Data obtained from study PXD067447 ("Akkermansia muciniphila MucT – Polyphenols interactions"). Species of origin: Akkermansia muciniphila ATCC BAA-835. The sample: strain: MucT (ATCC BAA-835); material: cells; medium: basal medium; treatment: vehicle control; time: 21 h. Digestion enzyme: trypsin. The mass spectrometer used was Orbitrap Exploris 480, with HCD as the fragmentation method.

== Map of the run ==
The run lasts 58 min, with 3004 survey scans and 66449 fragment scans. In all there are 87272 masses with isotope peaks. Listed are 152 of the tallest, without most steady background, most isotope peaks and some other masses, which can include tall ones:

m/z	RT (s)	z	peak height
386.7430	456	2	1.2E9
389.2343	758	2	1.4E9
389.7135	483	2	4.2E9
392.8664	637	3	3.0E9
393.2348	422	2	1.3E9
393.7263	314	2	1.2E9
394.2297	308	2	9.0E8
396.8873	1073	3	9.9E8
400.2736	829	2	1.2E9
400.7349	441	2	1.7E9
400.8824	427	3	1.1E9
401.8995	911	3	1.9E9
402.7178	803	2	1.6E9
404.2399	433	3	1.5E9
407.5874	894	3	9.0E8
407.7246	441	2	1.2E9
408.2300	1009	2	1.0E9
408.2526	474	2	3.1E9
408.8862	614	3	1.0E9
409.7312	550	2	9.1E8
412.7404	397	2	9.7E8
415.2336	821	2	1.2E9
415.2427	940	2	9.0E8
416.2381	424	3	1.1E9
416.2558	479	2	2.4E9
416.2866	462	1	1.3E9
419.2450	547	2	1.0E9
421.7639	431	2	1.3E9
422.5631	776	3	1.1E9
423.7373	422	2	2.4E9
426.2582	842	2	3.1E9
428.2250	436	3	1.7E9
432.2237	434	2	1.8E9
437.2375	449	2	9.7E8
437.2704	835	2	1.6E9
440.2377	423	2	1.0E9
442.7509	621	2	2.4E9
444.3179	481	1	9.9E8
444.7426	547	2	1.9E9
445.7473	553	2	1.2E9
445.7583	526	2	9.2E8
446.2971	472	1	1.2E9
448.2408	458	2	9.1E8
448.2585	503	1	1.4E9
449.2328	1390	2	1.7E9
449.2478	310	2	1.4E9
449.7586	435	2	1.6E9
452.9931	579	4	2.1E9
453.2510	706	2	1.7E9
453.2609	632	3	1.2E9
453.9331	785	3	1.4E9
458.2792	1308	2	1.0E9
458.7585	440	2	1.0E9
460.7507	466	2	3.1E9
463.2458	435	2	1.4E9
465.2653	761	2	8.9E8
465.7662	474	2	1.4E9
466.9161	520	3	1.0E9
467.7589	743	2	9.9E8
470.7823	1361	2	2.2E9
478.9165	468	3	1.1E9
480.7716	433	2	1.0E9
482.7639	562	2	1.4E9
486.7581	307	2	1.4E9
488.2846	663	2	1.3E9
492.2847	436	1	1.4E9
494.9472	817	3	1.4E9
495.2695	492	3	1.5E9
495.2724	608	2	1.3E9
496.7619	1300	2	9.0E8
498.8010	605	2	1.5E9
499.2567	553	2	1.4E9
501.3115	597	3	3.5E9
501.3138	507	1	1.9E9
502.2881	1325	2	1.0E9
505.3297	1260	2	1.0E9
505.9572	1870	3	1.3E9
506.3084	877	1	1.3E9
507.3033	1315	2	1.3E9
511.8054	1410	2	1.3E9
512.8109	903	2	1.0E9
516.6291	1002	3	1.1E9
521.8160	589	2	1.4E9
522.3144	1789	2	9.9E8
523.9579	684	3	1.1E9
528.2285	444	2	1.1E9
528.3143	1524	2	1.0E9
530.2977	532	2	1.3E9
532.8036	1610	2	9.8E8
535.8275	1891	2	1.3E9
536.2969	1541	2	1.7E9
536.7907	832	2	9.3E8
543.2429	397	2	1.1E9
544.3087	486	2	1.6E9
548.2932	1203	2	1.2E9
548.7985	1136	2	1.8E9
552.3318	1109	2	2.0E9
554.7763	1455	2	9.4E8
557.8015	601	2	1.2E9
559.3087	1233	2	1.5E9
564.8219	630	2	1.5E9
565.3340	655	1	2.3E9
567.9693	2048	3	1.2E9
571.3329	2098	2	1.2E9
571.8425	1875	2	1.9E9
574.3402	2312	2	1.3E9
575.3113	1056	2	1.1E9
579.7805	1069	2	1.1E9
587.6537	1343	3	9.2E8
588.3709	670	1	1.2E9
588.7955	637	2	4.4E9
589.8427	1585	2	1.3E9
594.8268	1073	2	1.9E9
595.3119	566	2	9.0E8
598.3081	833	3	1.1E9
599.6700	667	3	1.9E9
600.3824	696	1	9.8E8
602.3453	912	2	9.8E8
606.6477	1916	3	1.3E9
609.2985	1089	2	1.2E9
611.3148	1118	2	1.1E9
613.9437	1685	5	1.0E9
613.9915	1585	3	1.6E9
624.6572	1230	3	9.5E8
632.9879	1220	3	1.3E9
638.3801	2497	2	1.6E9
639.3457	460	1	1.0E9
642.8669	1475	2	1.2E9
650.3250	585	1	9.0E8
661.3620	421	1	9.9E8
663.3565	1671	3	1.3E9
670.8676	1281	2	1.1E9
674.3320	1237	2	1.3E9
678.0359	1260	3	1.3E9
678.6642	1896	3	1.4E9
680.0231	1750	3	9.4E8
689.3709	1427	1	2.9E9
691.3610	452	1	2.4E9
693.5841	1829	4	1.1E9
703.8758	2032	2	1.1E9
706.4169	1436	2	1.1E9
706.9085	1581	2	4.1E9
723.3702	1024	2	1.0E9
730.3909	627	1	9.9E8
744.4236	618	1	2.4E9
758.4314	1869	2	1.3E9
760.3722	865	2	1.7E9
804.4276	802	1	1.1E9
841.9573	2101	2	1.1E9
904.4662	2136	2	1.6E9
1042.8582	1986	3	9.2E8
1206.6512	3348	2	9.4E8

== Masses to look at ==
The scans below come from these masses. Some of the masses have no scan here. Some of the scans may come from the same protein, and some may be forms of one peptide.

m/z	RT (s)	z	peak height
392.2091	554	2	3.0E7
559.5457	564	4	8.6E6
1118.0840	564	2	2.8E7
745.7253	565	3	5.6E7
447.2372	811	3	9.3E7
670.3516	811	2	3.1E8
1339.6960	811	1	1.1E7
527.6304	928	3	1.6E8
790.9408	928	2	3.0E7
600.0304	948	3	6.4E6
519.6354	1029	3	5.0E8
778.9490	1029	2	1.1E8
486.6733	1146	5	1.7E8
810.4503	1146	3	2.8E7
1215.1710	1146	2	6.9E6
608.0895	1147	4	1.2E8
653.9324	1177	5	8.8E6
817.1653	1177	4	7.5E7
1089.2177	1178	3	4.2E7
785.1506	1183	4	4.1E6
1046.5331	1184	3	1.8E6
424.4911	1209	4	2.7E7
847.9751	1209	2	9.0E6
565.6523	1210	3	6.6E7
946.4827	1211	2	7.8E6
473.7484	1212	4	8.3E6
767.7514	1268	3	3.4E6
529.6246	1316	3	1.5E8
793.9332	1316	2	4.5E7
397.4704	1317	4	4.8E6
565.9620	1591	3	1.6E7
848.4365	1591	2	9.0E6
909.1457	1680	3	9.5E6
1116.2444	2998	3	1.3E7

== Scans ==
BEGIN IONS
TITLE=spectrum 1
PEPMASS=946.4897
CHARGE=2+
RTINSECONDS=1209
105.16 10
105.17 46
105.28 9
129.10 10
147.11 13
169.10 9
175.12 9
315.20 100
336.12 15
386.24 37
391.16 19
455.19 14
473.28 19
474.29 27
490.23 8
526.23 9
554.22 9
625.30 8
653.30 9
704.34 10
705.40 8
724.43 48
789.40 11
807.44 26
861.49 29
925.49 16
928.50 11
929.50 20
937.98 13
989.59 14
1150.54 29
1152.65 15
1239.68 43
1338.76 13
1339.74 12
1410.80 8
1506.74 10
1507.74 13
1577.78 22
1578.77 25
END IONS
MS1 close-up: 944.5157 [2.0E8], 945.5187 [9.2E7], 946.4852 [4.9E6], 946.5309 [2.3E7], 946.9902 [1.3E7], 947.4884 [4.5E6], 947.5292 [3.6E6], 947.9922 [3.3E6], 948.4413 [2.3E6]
Proposed sequence: YDGFAVSYKHPAAVAPAK
Certainty: 0.99
Source protein: Tetratricopeptide repeat protein (Amuc_0543, B2UP11)
Explained peaks: 315.20 = y3, 724.43 = y8, 1239.68 = y12, 386.24 = y4, 861.49 = y9, 1150.54 = b10-H2O, 807.44 = y16²⁺, 1578.77 = b15 13C, 1577.78 = b15, 391.16 = int DGFA, 336.12 = b3, 1152.65 = y11, 989.59 = y10, 1507.74 = b14 13C, 1338.76 = y13, 937.98 = p-NH3²⁺, 147.11 = y1, 789.40 = b15²⁺, 129.10 = y1-H2O, 1506.74 = b14, 704.34 = b13²⁺, 554.22 = b5, 169.10 = int PA, 526.23 = a5, 705.40 = y14²⁺

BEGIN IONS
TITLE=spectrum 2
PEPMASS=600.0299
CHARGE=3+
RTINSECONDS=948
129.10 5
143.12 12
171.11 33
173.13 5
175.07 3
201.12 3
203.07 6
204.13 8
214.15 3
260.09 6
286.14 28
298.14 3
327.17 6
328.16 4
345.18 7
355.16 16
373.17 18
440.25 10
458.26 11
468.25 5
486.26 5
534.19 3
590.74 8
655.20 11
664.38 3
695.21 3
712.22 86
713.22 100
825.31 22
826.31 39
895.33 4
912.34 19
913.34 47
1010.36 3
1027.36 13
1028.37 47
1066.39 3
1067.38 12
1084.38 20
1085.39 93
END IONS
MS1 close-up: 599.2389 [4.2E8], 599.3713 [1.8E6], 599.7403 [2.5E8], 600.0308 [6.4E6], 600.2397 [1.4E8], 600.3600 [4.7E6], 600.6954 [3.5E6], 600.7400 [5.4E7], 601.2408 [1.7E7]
Proposed sequence: LKSRPVPVKEAAALYR
Certainty: 0.60
Other possibilities: other [0.40]
Source protein: Tetratricopeptide repeat protein (Amuc_0543, B2UP11), if the peptide is right
Explained peaks: 664.38 = y6

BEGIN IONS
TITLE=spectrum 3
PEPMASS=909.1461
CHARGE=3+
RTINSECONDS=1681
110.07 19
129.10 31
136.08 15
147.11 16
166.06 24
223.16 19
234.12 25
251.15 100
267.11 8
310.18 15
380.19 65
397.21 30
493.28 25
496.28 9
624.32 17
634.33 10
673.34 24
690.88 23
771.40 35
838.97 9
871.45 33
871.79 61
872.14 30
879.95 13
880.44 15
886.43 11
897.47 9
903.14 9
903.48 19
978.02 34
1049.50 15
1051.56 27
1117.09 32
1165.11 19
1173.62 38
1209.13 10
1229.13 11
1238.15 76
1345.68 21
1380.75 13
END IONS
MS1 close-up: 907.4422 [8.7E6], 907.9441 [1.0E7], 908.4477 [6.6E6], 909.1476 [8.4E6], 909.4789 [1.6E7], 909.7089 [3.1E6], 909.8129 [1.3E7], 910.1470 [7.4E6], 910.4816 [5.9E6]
Proposed sequence: LHELMFPDRKLPAKYDGFAVSYK
Certainty: 0.99
Source protein: Tetratricopeptide repeat protein (Amuc_0543, B2UP11)
Explained peaks: 251.15 = b2, 1238.15 = y21²⁺, 380.19 = b3, 871.79 = y22³⁺ 13C, 1173.62 = y20²⁺, 978.02 = b16²⁺, 871.45 = y22³⁺, 1117.09 = y19²⁺, 129.10 = y1-H2O, 397.21 = y3, 1051.56 = y18²⁺, 493.28 = b4, 673.34 = y12²⁺, 690.88 = b11²⁺, 1345.68 = y12, 1165.11 = b20²⁺, 223.16 = a2, 110.07 = imm. H, 903.48 = p-NH3³⁺, 624.32 = b5, 147.11 = y1, 1049.50 = y9, 310.18 = y2, 136.08 = imm. Y, 1380.75 = b11, 1229.13 = y21-H2O²⁺, 886.43 = y8, 634.33 = b10²⁺, 838.97 = b14²⁺, 903.14 = p-H2O³⁺, 496.28 = y4, 267.11 = int HE

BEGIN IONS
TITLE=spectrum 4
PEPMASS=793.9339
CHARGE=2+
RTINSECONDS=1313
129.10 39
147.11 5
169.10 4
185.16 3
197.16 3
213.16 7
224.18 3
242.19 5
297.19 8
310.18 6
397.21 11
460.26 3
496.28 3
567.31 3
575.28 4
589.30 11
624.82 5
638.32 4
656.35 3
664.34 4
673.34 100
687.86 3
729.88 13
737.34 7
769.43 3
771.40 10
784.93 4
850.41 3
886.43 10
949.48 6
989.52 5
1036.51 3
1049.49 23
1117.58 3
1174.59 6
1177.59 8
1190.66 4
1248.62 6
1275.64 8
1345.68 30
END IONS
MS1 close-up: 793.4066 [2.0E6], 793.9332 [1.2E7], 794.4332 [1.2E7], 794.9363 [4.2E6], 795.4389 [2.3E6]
Against scan 3, the neutral mass is about 1138.56 Da lighter. The peaks in common include that scan's y1, y2, y3, y4, y8, y9, y12 and y12²⁺. Shifted by that mass: scan 3's b11 to 242.19 (b2 here).
Proposed sequence: KLPAKYDGFAVSYK
Certainty: 0.99
Source protein: Tetratricopeptide repeat protein (Amuc_0543, B2UP11)
Explained peaks: 673.34 = y12²⁺, 129.10 = y1-H2O, 1345.68 = y12, 1049.49 = y9, 729.88 = y13²⁺, 397.21 = y3, 589.30 = y10²⁺, 771.40 = y7, 886.43 = y8, 1177.59 = y10, 297.19 = int PAK, 310.18 = y2, 1248.62 = y11, 147.11 = y1, 624.82 = y11²⁺, 242.19 = b2, 664.34 = y12-H2O²⁺, 1190.66 = b11, 784.93 = p-H2O²⁺, 575.28 = int PAKYD, 169.10 = int PA, 460.26 = int PAKY, 496.28 = y4, 567.31 = y5, 224.18 = b2-H2O
Likely also present: VLVTGGAGYIGSHTVR (2+), giving 213.16 = b2, 656.35 = y6, 769.43 = y7, 989.52 = y9, 1117.58 = y11, 1174.59 = y12, 1275.64 = y13

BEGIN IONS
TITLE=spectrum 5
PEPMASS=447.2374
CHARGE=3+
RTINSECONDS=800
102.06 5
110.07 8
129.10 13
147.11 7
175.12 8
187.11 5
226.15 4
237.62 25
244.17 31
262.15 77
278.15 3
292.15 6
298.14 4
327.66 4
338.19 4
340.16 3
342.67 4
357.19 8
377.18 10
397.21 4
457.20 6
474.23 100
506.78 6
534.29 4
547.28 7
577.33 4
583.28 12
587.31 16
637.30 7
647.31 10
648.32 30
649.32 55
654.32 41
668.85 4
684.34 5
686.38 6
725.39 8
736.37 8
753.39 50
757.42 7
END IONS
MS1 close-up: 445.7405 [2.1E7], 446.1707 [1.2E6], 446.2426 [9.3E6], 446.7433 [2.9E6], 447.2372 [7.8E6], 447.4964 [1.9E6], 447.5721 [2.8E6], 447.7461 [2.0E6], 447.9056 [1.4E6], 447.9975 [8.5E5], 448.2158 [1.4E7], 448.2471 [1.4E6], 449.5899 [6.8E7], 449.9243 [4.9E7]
Proposed sequence: KNNPEAVIPDSR
Certainty: 0.99
Source protein: Tetratricopeptide repeat protein (Amuc_0543, B2UP11)
Explained peaks: 474.23 = y4, 262.15 = y2, 753.39 = b7, 654.32 = b6, 237.62 = y4²⁺, 587.31 = y5, 583.28 = b5, 377.18 = y3, 736.37 = b7-NH3, 725.39 = a7, 175.12 = y1, 357.19 = b3, 637.30 = b6-NH3, 757.42 = y7, 292.15 = b5²⁺, 686.38 = y6, 457.20 = y4-NH3, 102.06 = imm. E, 327.66 = b6²⁺, 397.21 = int PEAV, 298.14 = int PEA, 340.16 = b3-NH3

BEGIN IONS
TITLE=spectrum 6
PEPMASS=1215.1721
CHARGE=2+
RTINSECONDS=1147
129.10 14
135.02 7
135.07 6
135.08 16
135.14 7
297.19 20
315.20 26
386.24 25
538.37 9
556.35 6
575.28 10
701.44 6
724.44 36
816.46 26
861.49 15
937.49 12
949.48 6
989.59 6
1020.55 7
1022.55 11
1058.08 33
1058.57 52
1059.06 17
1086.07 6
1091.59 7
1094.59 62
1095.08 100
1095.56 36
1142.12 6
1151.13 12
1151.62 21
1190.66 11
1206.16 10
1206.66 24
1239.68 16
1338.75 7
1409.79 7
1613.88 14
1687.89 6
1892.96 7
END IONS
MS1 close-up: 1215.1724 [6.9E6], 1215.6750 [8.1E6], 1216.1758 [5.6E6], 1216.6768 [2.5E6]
Compared with scan 1, this peptide measures about 537.36 Da heavier. Recurring here: scan 1's y3, y4, y8, y9, y10, y12 and y13. Shifted by that mass, divided by the ion's charge: that scan's b5 to 1091.59 (b10 here), b15²⁺ to 1058.08 (b20²⁺ here).
Proposed sequence: KLPAKYDGFAVSYKHPAAVAPAK
Certainty: 0.99
Source protein: Tetratricopeptide repeat protein (Amuc_0543, B2UP11)
Explained peaks: 1094.59 = y21²⁺, 1058.57 = b20²⁺ 13C, 724.44 = y8, 1058.08 = b20²⁺, 816.46 = b7, 315.20 = y3, 386.24 = y4, 1206.66 = p-NH3²⁺, 1151.62 = y22²⁺ 13C, 297.19 = y3-H2O, 1239.68 = y12, 861.49 = y9, 1613.88 = y16, 129.10 = y1-H2O, 1151.13 = y22²⁺, 1190.66 = b11, 1022.55 = b19²⁺, 575.28 = int PAKYD, 1206.16 = p-H2O²⁺, 538.37 = b5, 1409.79 = y14, 1091.59 = b10, 1338.75 = y13, 1020.55 = b9, 701.44 = b6, 1142.12 = b22²⁺, 556.35 = y6, 1687.89 = b15-H2O, 1086.07 = y21-NH3²⁺, 989.59 = y10

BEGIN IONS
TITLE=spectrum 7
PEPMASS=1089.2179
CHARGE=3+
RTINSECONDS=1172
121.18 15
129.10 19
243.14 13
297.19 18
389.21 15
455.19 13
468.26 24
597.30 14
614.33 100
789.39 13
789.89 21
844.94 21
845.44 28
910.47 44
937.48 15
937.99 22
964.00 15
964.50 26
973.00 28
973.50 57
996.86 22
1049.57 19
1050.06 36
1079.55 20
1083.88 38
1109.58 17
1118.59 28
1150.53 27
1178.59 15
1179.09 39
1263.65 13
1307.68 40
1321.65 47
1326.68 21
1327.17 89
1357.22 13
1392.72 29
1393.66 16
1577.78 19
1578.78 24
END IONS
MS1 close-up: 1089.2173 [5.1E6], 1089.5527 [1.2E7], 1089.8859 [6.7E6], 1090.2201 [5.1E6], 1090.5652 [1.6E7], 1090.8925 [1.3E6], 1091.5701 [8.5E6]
Proposed sequence: YDGFAVSYKHPAAVAPAKAPDQAPAQPQNKQ
Certainty: 0.90
Source protein: Tetratricopeptide repeat protein (Amuc_0543, B2UP11)
Explained peaks: 614.33 = y5, 973.50 = b19²⁺ 13C, 1321.65 = y12, 910.47 = y8, 1179.09 = b23²⁺ 13C, 973.00 = b19²⁺, 845.44 = y16²⁺ 13C, 1150.53 = b10-H2O, 964.50 = y9-NH3, 468.26 = int PQNK, 1578.78 = b15 13C, 937.99 = b18²⁺ 13C, 844.94 = y16²⁺, 789.89 = b15²⁺ 13C, 1326.68 = b26²⁺, 1577.78 = b15, 1049.57 = y21²⁺, 297.19 = int PAK, 1109.58 = y10, 1178.59 = b23²⁺, 937.48 = b18²⁺, 964.00 = b19-H2O²⁺, 389.21 = y3, 597.30 = y5-NH3, 789.39 = b15²⁺, 243.14 = int NK

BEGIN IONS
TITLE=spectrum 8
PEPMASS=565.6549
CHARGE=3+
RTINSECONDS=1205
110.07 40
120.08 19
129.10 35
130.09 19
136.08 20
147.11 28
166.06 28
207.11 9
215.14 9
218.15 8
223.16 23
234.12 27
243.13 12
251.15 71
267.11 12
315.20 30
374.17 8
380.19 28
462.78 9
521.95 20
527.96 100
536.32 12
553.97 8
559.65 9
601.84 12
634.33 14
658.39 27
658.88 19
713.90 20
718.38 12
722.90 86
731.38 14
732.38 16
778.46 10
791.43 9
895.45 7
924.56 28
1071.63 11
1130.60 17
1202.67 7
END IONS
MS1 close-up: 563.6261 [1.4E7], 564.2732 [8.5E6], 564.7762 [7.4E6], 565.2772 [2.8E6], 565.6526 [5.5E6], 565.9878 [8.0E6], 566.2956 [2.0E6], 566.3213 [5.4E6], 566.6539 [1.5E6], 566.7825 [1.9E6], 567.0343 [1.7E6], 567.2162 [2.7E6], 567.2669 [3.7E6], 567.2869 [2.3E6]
Relative to scan 3, the neutral mass is about 1030.47 Da lighter. The peaks in common include that scan's b2, b3, b10²⁺ and y1. Shifted by that mass, divided by the ion's charge: that scan's y12 to 315.20 (y3 here), y18²⁺ to 536.32 (y9²⁺ here), y19²⁺ to 601.84 (y10²⁺ here), y20²⁺ to 658.39 (y11²⁺ here), y21²⁺ to 722.90 (y12²⁺ here).
Proposed sequence: LHELMFPDRKLPAK
Certainty: 0.99
Source protein: Tetratricopeptide repeat protein (Amuc_0543, B2UP11)
Explained peaks: 527.96 = y13³⁺, 722.90 = y12²⁺, 251.15 = b2, 110.07 = imm. H, 129.10 = y1-H2O, 315.20 = y3, 924.56 = y8, 147.11 = y1, 380.19 = b3, 658.39 = y11²⁺, 223.16 = a2, 713.90 = y12-H2O²⁺, 120.08 = imm. F, 130.09 = y1-NH3, 634.33 = b10²⁺, 243.13 = int EL, 267.11 = int HE, 536.32 = y9²⁺, 601.84 = y10²⁺, 1071.63 = y9, 791.43 = y13²⁺, 215.14 = int EL-CO, 559.65 = p-H2O³⁺, 462.78 = y8²⁺, 374.17 = int ELM, 218.15 = y2, 1202.67 = y10

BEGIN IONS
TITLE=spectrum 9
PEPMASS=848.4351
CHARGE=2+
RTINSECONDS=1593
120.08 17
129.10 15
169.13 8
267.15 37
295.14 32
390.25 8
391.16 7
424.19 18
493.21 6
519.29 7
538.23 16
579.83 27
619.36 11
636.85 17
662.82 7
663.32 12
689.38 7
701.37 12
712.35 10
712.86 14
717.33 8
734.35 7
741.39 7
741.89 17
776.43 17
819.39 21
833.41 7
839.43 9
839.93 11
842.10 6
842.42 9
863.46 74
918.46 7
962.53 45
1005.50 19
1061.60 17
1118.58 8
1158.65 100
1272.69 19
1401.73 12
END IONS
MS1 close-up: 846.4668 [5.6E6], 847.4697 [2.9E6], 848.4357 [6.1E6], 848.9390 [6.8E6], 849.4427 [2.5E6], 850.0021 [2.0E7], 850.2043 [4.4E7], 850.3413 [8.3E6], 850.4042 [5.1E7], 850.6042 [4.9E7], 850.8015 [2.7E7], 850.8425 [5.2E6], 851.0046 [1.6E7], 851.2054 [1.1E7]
Proposed sequence: FFENPVVSSAVESRK
Certainty: 0.90
Source protein: Tetratricopeptide repeat protein (Amuc_0543, B2UP11)
Explained peaks: 1158.65 = y11, 863.46 = y8, 962.53 = y9, 267.15 = a2, 295.14 = b2, 579.83 = y11²⁺, 1272.69 = y12, 424.19 = b3, 120.08 = imm. F, 636.85 = y12²⁺, 1061.60 = y10, 776.43 = y7, 538.23 = b4, 129.10 = y1-H2O, 701.37 = y13²⁺, 1401.73 = y13, 839.93 = p-NH3²⁺, 839.43 = p-H2O²⁺, 717.33 = b6-NH3, 390.25 = y3, 833.41 = b7, 519.29 = y4, 391.16 = int FEN, 734.35 = b6

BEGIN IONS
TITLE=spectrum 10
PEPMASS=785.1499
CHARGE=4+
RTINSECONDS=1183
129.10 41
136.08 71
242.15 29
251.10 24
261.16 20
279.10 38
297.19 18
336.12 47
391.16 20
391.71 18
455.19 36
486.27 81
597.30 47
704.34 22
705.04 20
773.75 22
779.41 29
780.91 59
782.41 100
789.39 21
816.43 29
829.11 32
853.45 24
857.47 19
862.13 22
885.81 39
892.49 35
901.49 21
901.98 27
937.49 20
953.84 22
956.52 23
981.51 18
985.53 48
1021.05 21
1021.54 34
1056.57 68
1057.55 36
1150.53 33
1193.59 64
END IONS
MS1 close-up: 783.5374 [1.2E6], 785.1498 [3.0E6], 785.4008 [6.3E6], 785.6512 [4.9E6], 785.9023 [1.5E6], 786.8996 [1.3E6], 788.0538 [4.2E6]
Compared with scan 7, this peptide measures about 128.06 Da lighter. Shared peaks include that scan's b15²⁺ and b18²⁺. Shifted by that mass: scan 7's y3 to 261.16 (y2 here), y5 to 486.27 (y4 here), y8 to 782.41 (y7 here), y10 to 981.51 (y9 here), y12 to 1193.59 (y11 here).
Proposed sequence: YDGFAVSYKHPAAVAPAKAPDQAPAQPQNK
Certainty: 0.99
Source protein: Tetratricopeptide repeat protein (Amuc_0543, B2UP11)
Explained peaks: 782.41 = y7, 486.27 = y4, 136.08 = imm. Y, 1193.59 = y11, 780.91 = y15²⁺, 985.53 = y20²⁺, 597.30 = y11²⁺, 336.12 = b3, 129.10 = y1-H2O, 885.81 = y26³⁺, 279.10 = b2, 1021.54 = b20²⁺, 1150.53 = b10-H2O, 829.11 = y24³⁺, 242.15 = int AAV, 816.43 = y16²⁺, 901.98 = y18²⁺ 13C, 853.45 = y8, 251.10 = a2, 704.34 = b13²⁺, 953.84 = y28³⁺, 862.13 = y25³⁺, 789.39 = b15²⁺, 901.49 = y18²⁺, 261.16 = y2, 937.49 = b18²⁺, 391.16 = int DGFA, 297.19 = int PAK, 981.51 = y9, 391.71 = y7²⁺

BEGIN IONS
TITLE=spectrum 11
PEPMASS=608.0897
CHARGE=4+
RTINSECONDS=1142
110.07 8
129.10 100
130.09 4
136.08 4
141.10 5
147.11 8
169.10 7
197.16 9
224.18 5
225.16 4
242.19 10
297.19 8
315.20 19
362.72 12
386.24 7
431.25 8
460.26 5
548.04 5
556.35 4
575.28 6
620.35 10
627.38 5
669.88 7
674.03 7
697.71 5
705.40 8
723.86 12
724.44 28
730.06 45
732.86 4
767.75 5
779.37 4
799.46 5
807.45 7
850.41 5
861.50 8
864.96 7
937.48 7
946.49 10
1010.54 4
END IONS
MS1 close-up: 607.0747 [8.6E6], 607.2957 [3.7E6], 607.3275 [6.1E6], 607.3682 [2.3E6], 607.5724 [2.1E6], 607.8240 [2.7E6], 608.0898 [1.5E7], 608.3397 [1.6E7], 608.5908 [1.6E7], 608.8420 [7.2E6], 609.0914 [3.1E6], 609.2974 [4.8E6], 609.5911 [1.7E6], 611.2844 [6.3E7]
The same neutral mass as scan 6, at another charge and at about the same time. Recurring here: scan 6's y3, y4, y6 and y9.
Proposed sequence: KLPAKYDGFAVSYKHPAAVAPAK
Certainty: 0.99
Source protein: Tetratricopeptide repeat protein (Amuc_0543, B2UP11)
Explained peaks: 129.10 = y1-H2O, 730.06 = y21³⁺, 315.20 = y3, 362.72 = y8²⁺, 242.19 = b2, 946.49 = y18²⁺, 620.35 = y12²⁺, 110.07 = imm. H, 147.11 = y1, 861.50 = y9, 705.40 = y14²⁺, 431.25 = y9²⁺, 297.19 = y3-H2O, 864.96 = y17²⁺, 669.88 = y13²⁺, 807.45 = y16²⁺, 937.48 = y18-H2O²⁺, 674.03 = y19³⁺, 169.10 = int PA, 386.24 = y4, 575.28 = int PAKYD, 141.10 = int PA-CO, 767.75 = y22³⁺, 460.26 = int PAKY, 697.71 = y20³⁺, 224.18 = b2-H2O, 627.38 = y7, 556.35 = y6, 130.09 = y1-NH3, 1010.54 = y19²⁺, 225.16 = b2-NH3, 136.08 = imm. Y

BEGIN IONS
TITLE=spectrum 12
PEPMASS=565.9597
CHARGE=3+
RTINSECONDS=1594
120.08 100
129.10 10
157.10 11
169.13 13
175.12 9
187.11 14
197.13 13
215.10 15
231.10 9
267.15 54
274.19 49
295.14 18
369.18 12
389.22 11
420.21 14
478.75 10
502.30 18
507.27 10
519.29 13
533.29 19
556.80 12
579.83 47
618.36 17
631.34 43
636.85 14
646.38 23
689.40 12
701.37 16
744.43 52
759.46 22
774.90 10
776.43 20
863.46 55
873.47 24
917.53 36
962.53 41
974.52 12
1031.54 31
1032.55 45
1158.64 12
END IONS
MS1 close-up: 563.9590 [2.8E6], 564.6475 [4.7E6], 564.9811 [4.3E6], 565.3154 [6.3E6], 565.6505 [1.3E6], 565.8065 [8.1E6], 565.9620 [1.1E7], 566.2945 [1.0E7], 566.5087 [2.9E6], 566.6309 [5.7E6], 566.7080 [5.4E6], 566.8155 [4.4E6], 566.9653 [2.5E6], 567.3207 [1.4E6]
Same neutral mass as scan 9, in a different charge state and at about the same time. Recurring here: that scan's y4, y7, y8, y9, y11, y11²⁺, y12²⁺ and y13²⁺.
Proposed sequence: FFENPVVSSAVESRK
Certainty: 0.99
Source protein: Tetratricopeptide repeat protein (Amuc_0543, B2UP11)
Explained peaks: 120.08 = imm. F, 863.46 = y8, 267.15 = a2, 579.83 = y11²⁺, 962.53 = y9, 776.43 = y7, 295.14 = b2, 618.36 = y5, 701.37 = y13²⁺, 636.85 = y12²⁺, 187.11 = int VS, 169.13 = int PV-CO, 519.29 = y4, 197.13 = int PV, 1158.64 = y11, 689.40 = y6, 774.90 = y14²⁺, 129.10 = y1-H2O
Likely also present: VGTELEIDVR (2+), giving 157.10 = b2, 175.12 = y1, 274.19 = y2, 389.22 = y3, 502.30 = y4, 631.34 = y5, 744.43 = y6, 873.47 = y7, 974.52 = y8, 1031.54 = y9

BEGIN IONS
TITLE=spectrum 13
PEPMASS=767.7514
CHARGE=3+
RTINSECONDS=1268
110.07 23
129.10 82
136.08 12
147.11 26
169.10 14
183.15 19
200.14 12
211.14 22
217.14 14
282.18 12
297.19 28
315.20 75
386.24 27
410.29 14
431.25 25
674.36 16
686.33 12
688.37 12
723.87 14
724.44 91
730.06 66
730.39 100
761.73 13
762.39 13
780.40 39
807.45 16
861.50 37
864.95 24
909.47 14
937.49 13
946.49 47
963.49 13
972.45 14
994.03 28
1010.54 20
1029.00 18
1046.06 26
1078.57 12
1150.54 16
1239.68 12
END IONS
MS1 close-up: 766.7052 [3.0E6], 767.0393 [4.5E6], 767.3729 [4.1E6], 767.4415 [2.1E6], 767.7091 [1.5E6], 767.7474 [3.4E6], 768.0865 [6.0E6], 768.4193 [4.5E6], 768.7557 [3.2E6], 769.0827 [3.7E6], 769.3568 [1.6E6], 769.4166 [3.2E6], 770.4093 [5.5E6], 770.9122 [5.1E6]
Against scan 6, this peptide measures about 128.10 Da lighter. The peaks in common include scan 6's y3, y4, y8, y9 and y12. Shifted by that mass, divided by the ion's charge: that scan's b7 to 688.37 (b6 here), b10 to 963.49 (b9 here), b20²⁺ to 994.03 (b19²⁺ here).
Proposed sequence: LPAKYDGFAVSYKHPAAVAPAK
Certainty: 0.99
Source protein: Tetratricopeptide repeat protein (Amuc_0543, B2UP11)
Explained peaks: 730.39 = y21³⁺ 13C, 724.44 = y8, 129.10 = y1-H2O, 315.20 = y3, 730.06 = y21³⁺, 946.49 = y18²⁺, 780.40 = b14-H2O²⁺, 861.50 = y9, 297.19 = y3-H2O, 994.03 = b19²⁺, 386.24 = y4, 1046.06 = y20²⁺, 147.11 = y1, 431.25 = y9²⁺, 864.95 = y17²⁺, 110.07 = imm. H, 211.14 = b2, 1010.54 = y19²⁺, 183.15 = a2, 807.45 = y16²⁺, 169.10 = int PA, 963.49 = b9, 937.49 = y18-H2O²⁺, 1239.68 = y12, 688.37 = b6, 136.08 = imm. Y, 200.14 = y2-H2O, 282.18 = b3

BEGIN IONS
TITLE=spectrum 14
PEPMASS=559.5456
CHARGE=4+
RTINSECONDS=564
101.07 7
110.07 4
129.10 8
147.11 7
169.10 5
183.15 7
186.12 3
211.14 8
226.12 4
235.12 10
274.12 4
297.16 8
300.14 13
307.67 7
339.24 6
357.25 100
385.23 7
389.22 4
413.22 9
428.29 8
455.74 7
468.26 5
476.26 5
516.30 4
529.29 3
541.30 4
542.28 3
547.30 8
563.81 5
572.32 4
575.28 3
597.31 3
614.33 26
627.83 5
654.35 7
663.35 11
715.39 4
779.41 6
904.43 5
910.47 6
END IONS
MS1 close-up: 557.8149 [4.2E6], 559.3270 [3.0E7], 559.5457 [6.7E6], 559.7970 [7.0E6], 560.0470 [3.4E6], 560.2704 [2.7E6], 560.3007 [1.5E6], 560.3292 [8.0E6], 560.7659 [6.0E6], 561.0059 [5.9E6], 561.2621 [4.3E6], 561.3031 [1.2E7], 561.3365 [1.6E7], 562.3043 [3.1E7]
Relative to scan 7, this peptide measures about 1030.48 Da lighter. Shared peaks include scan 7's y3, y5 and y8. Moved by the same mass, divided by the ion's charge: that scan's b15 to 547.30 (b6 here), b23²⁺ to 663.35 (b14²⁺ here).
Proposed sequence: HPAAVAPAKAPDQAPAQPQNKQ
Certainty: 0.90
Source protein: Tetratricopeptide repeat protein (Amuc_0543, B2UP11)
Explained peaks: 614.33 = y5, 663.35 = b14²⁺, 235.12 = b2, 547.30 = b6, 297.16 = int QAP, 307.67 = y5²⁺, 101.07 = imm. Q, 654.35 = b20³⁺, 455.74 = y8²⁺, 910.47 = y8, 563.81 = b12²⁺, 627.83 = b13²⁺, 476.26 = b5, 468.26 = int PQNK, 389.22 = y3, 715.39 = b8, 110.07 = imm. H, 541.30 = b17³⁺, 529.29 = b6-H2O, 597.31 = y5-NH3

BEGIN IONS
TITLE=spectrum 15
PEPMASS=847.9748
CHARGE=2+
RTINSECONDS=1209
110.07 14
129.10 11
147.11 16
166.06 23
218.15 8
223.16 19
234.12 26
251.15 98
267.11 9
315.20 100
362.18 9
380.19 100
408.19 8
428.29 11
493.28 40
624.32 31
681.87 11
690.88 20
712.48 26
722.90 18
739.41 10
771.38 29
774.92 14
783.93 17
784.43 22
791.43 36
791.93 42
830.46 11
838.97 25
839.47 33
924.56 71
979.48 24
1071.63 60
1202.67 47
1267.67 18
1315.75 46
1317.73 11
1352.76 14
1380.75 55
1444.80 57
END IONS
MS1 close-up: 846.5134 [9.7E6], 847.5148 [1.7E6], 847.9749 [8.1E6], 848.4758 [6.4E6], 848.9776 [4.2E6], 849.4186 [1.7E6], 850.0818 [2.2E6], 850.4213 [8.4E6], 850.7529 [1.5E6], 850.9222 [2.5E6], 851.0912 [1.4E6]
The same neutral mass as scan 8, at another charge and at about the same time. The peaks in common include that scan's y1, y2, y3, y8, y9, y10, y12²⁺ and y13²⁺.
Proposed sequence: LHELMFPDRKLPAK
Certainty: 0.99
Source protein: Tetratricopeptide repeat protein (Amuc_0543, B2UP11)
Explained peaks: 315.20 = y3, 380.19 = b3, 251.15 = b2, 924.56 = y8, 1071.63 = y9, 1444.80 = y12, 1380.75 = b11, 1202.67 = y10, 1315.75 = y11, 791.93 = y13²⁺ 13C, 493.28 = b4, 791.43 = y13²⁺, 839.47 = p-H2O²⁺ 13C, 624.32 = b5, 771.38 = b6, 712.48 = y6, 838.97 = p-H2O²⁺, 690.88 = b11²⁺, 223.16 = a2, 1267.67 = b10, 722.90 = y12²⁺, 147.11 = y1, 1352.76 = a11, 774.92 = b13²⁺, 110.07 = imm. H, 428.29 = y4, 681.87 = b11-H2O²⁺, 129.10 = y1-H2O, 739.41 = b12²⁺, 362.18 = b3-H2O, 267.11 = int HE, 218.15 = y2

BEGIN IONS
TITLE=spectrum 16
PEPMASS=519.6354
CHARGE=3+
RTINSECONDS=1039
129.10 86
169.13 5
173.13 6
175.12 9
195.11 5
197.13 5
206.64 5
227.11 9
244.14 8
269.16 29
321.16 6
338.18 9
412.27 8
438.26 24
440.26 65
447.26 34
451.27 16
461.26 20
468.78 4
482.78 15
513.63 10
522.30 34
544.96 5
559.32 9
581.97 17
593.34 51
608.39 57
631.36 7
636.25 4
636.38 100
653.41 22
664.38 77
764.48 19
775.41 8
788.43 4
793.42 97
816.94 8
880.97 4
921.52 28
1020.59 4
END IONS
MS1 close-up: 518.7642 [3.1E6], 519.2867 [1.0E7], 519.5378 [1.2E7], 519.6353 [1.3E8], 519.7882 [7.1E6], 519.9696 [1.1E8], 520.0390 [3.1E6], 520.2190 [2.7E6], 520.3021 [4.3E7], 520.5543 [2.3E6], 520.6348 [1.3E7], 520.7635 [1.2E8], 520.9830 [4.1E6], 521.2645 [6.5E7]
Proposed sequence: SRPVPVKEAAALYR
Certainty: 0.99
Source protein: Tetratricopeptide repeat protein (Amuc_0543, B2UP11)
Explained peaks: 636.38 = b6, 793.42 = y7, 664.38 = y6, 440.26 = b4, 608.39 = a6, 593.34 = y5, 447.26 = b8²⁺, 522.30 = y4, 269.16 = b5²⁺, 921.52 = y8, 438.26 = b8-H2O²⁺, 461.26 = y8²⁺, 764.48 = b7, 451.27 = y3, 482.78 = b9²⁺, 513.63 = p-H2O³⁺, 175.12 = y1, 227.11 = b2-NH3, 338.18 = y2, 559.32 = y10²⁺, 412.27 = a4, 244.14 = b2, 775.41 = y7-H2O, 321.16 = y2-NH3, 169.13 = int PV-CO, 197.13 = int PV

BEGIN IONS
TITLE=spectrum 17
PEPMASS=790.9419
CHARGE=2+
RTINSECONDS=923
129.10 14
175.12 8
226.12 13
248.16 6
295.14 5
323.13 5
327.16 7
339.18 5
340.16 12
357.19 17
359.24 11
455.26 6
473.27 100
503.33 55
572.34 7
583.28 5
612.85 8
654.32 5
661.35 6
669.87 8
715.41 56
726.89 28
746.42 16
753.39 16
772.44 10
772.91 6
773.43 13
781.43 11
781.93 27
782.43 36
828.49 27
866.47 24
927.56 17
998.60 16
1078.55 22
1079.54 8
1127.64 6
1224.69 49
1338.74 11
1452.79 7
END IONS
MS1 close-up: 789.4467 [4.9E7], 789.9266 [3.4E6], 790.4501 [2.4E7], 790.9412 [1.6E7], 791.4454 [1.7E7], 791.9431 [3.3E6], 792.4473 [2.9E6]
Compared with scan 5, this peptide measures about 241.18 Da heavier. The peaks in common include scan 5's b3, b5, b6 and b7. Moved by the same mass: scan 5's y2 to 503.33 (y4 here), y4 to 715.41 (y6 here), y5 to 828.49 (y7 here), y6 to 927.56 (y8 here), y7 to 998.60 (y9 here).
Proposed sequence: KNNPEAVIPDSRLK
Certainty: 0.99
Source protein: Tetratricopeptide repeat protein (Amuc_0543, B2UP11)
Explained peaks: 715.41 = y6, 503.33 = y4, 1224.69 = y11, 782.43 = p-NH3²⁺, 726.89 = y13²⁺, 828.49 = y7, 866.47 = b8, 1078.55 = b10, 357.19 = b3, 927.56 = y8, 998.60 = y9, 753.39 = b7, 129.10 = y1-H2O, 226.12 = b2-NH3, 340.16 = b3-NH3, 1338.74 = y12, 612.85 = y11²⁺, 669.87 = y12²⁺, 1452.79 = y13, 1127.64 = y10, 661.35 = b12²⁺, 339.18 = b3-H2O, 654.32 = b6, 583.28 = b5

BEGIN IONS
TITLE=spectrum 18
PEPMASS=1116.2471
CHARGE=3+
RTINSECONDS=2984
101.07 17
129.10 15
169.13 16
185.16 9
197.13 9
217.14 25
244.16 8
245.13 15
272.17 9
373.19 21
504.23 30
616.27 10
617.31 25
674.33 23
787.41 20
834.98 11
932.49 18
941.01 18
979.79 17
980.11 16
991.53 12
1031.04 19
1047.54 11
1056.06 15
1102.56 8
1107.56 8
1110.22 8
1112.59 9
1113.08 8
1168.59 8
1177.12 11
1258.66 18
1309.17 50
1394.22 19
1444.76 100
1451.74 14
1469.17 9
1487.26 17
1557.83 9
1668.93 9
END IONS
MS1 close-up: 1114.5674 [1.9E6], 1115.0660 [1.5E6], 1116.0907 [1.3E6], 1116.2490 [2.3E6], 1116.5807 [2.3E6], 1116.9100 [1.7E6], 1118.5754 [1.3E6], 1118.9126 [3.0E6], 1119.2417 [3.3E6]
Proposed sequence: no confident match

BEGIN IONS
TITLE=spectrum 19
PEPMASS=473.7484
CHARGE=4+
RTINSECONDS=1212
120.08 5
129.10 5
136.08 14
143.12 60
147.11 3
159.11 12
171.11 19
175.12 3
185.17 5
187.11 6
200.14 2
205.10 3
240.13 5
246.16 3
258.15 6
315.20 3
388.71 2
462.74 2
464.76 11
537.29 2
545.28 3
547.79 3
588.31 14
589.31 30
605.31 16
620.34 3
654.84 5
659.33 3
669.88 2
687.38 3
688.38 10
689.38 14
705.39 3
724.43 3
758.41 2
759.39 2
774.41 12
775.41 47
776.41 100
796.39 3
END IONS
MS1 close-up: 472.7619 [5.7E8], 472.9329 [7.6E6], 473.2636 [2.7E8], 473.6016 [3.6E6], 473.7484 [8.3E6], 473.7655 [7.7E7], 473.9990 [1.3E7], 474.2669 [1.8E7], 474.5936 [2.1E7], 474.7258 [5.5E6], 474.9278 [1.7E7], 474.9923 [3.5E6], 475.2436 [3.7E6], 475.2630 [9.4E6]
Same neutral mass as scan 1, in a different charge state and at about the same time. The peaks in common include scan 1's y1, y3, y8 and y14²⁺.
Proposed sequence: YDGFAVSYKHPAAVAPAK
Certainty: 0.90
Source protein: Tetratricopeptide repeat protein (Amuc_0543, B2UP11)
Explained peaks: 136.08 = imm. Y, 120.08 = imm. F, 129.10 = y1-H2O, 705.39 = y14²⁺, 724.43 = y8, 620.34 = y12²⁺, 315.20 = y3, 147.11 = y1, 669.88 = y13²⁺, 200.14 = y2-H2O
Likely also present: GISVDNIAR (2+), giving 171.11 = b2, 175.12 = y1, 246.16 = y2, 258.15 = b3, 588.31 = y5, 687.38 = y6, 774.41 = y7

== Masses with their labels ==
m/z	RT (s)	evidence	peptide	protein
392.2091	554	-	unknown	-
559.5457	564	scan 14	HPAAVAPAKAPDQAPAQPQNKQ	Tetratricopeptide repeat protein (B2UP11)
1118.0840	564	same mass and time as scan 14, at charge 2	HPAAVAPAKAPDQAPAQPQNKQ	Tetratricopeptide repeat protein (B2UP11)
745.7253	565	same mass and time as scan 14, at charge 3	HPAAVAPAKAPDQAPAQPQNKQ	Tetratricopeptide repeat protein (B2UP11)
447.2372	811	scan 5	KNNPEAVIPDSR	Tetratricopeptide repeat protein (B2UP11)
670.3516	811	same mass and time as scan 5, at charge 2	KNNPEAVIPDSR	Tetratricopeptide repeat protein (B2UP11)
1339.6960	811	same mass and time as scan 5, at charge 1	KNNPEAVIPDSR	Tetratricopeptide repeat protein (B2UP11)
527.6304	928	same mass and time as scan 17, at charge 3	KNNPEAVIPDSRLK	Tetratricopeptide repeat protein (B2UP11)
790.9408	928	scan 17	KNNPEAVIPDSRLK	Tetratricopeptide repeat protein (B2UP11)
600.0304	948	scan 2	LKSRPVPVKEAAALYR (uncertain)	Tetratricopeptide repeat protein (B2UP11), if the peptide is right
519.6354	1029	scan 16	SRPVPVKEAAALYR	Tetratricopeptide repeat protein (B2UP11)
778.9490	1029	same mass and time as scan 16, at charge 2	SRPVPVKEAAALYR	Tetratricopeptide repeat protein (B2UP11)
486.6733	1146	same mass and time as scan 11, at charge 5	KLPAKYDGFAVSYKHPAAVAPAK	Tetratricopeptide repeat protein (B2UP11)
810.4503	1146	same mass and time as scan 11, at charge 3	KLPAKYDGFAVSYKHPAAVAPAK	Tetratricopeptide repeat protein (B2UP11)
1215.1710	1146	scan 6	KLPAKYDGFAVSYKHPAAVAPAK	Tetratricopeptide repeat protein (B2UP11)
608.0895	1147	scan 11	KLPAKYDGFAVSYKHPAAVAPAK	Tetratricopeptide repeat protein (B2UP11)
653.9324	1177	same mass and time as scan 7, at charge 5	YDGFAVSYKHPAAVAPAKAPDQAPAQPQNKQ	Tetratricopeptide repeat protein (B2UP11)
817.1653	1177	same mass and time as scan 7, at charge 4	YDGFAVSYKHPAAVAPAKAPDQAPAQPQNKQ	Tetratricopeptide repeat protein (B2UP11)
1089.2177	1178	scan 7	YDGFAVSYKHPAAVAPAKAPDQAPAQPQNKQ	Tetratricopeptide repeat protein (B2UP11)
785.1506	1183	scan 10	YDGFAVSYKHPAAVAPAKAPDQAPAQPQNK	Tetratricopeptide repeat protein (B2UP11)
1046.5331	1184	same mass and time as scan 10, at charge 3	YDGFAVSYKHPAAVAPAKAPDQAPAQPQNK	Tetratricopeptide repeat protein (B2UP11)
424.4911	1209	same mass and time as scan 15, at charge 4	LHELMFPDRKLPAK	Tetratricopeptide repeat protein (B2UP11)
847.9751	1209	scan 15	LHELMFPDRKLPAK	Tetratricopeptide repeat protein (B2UP11)
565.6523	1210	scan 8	LHELMFPDRKLPAK	Tetratricopeptide repeat protein (B2UP11)
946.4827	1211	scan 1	YDGFAVSYKHPAAVAPAK	Tetratricopeptide repeat protein (B2UP11)
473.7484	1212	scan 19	YDGFAVSYKHPAAVAPAK	Tetratricopeptide repeat protein (B2UP11)
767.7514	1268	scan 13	LPAKYDGFAVSYKHPAAVAPAK	Tetratricopeptide repeat protein (B2UP11)
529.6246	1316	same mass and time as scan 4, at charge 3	KLPAKYDGFAVSYK	Tetratricopeptide repeat protein (B2UP11)
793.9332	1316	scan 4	KLPAKYDGFAVSYK	Tetratricopeptide repeat protein (B2UP11)
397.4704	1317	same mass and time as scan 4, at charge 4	KLPAKYDGFAVSYK	Tetratricopeptide repeat protein (B2UP11)
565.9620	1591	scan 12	FFENPVVSSAVESRK	Tetratricopeptide repeat protein (B2UP11)
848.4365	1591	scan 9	FFENPVVSSAVESRK	Tetratricopeptide repeat protein (B2UP11)
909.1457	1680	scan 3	LHELMFPDRKLPAKYDGFAVSYK	Tetratricopeptide repeat protein (B2UP11)
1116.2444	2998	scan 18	unknown	-

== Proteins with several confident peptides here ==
- Scans 1, 3, 4, 5, 6, 7, 8, 9, 10, 11, 12, 13, 14, 15, 16, 17 and 19: 13 peptides of Tetratricopeptide repeat protein (Amuc_0543, B2UP11). These scans cover residues 254-340 of its 340 residues. Scan 2 may belong here too.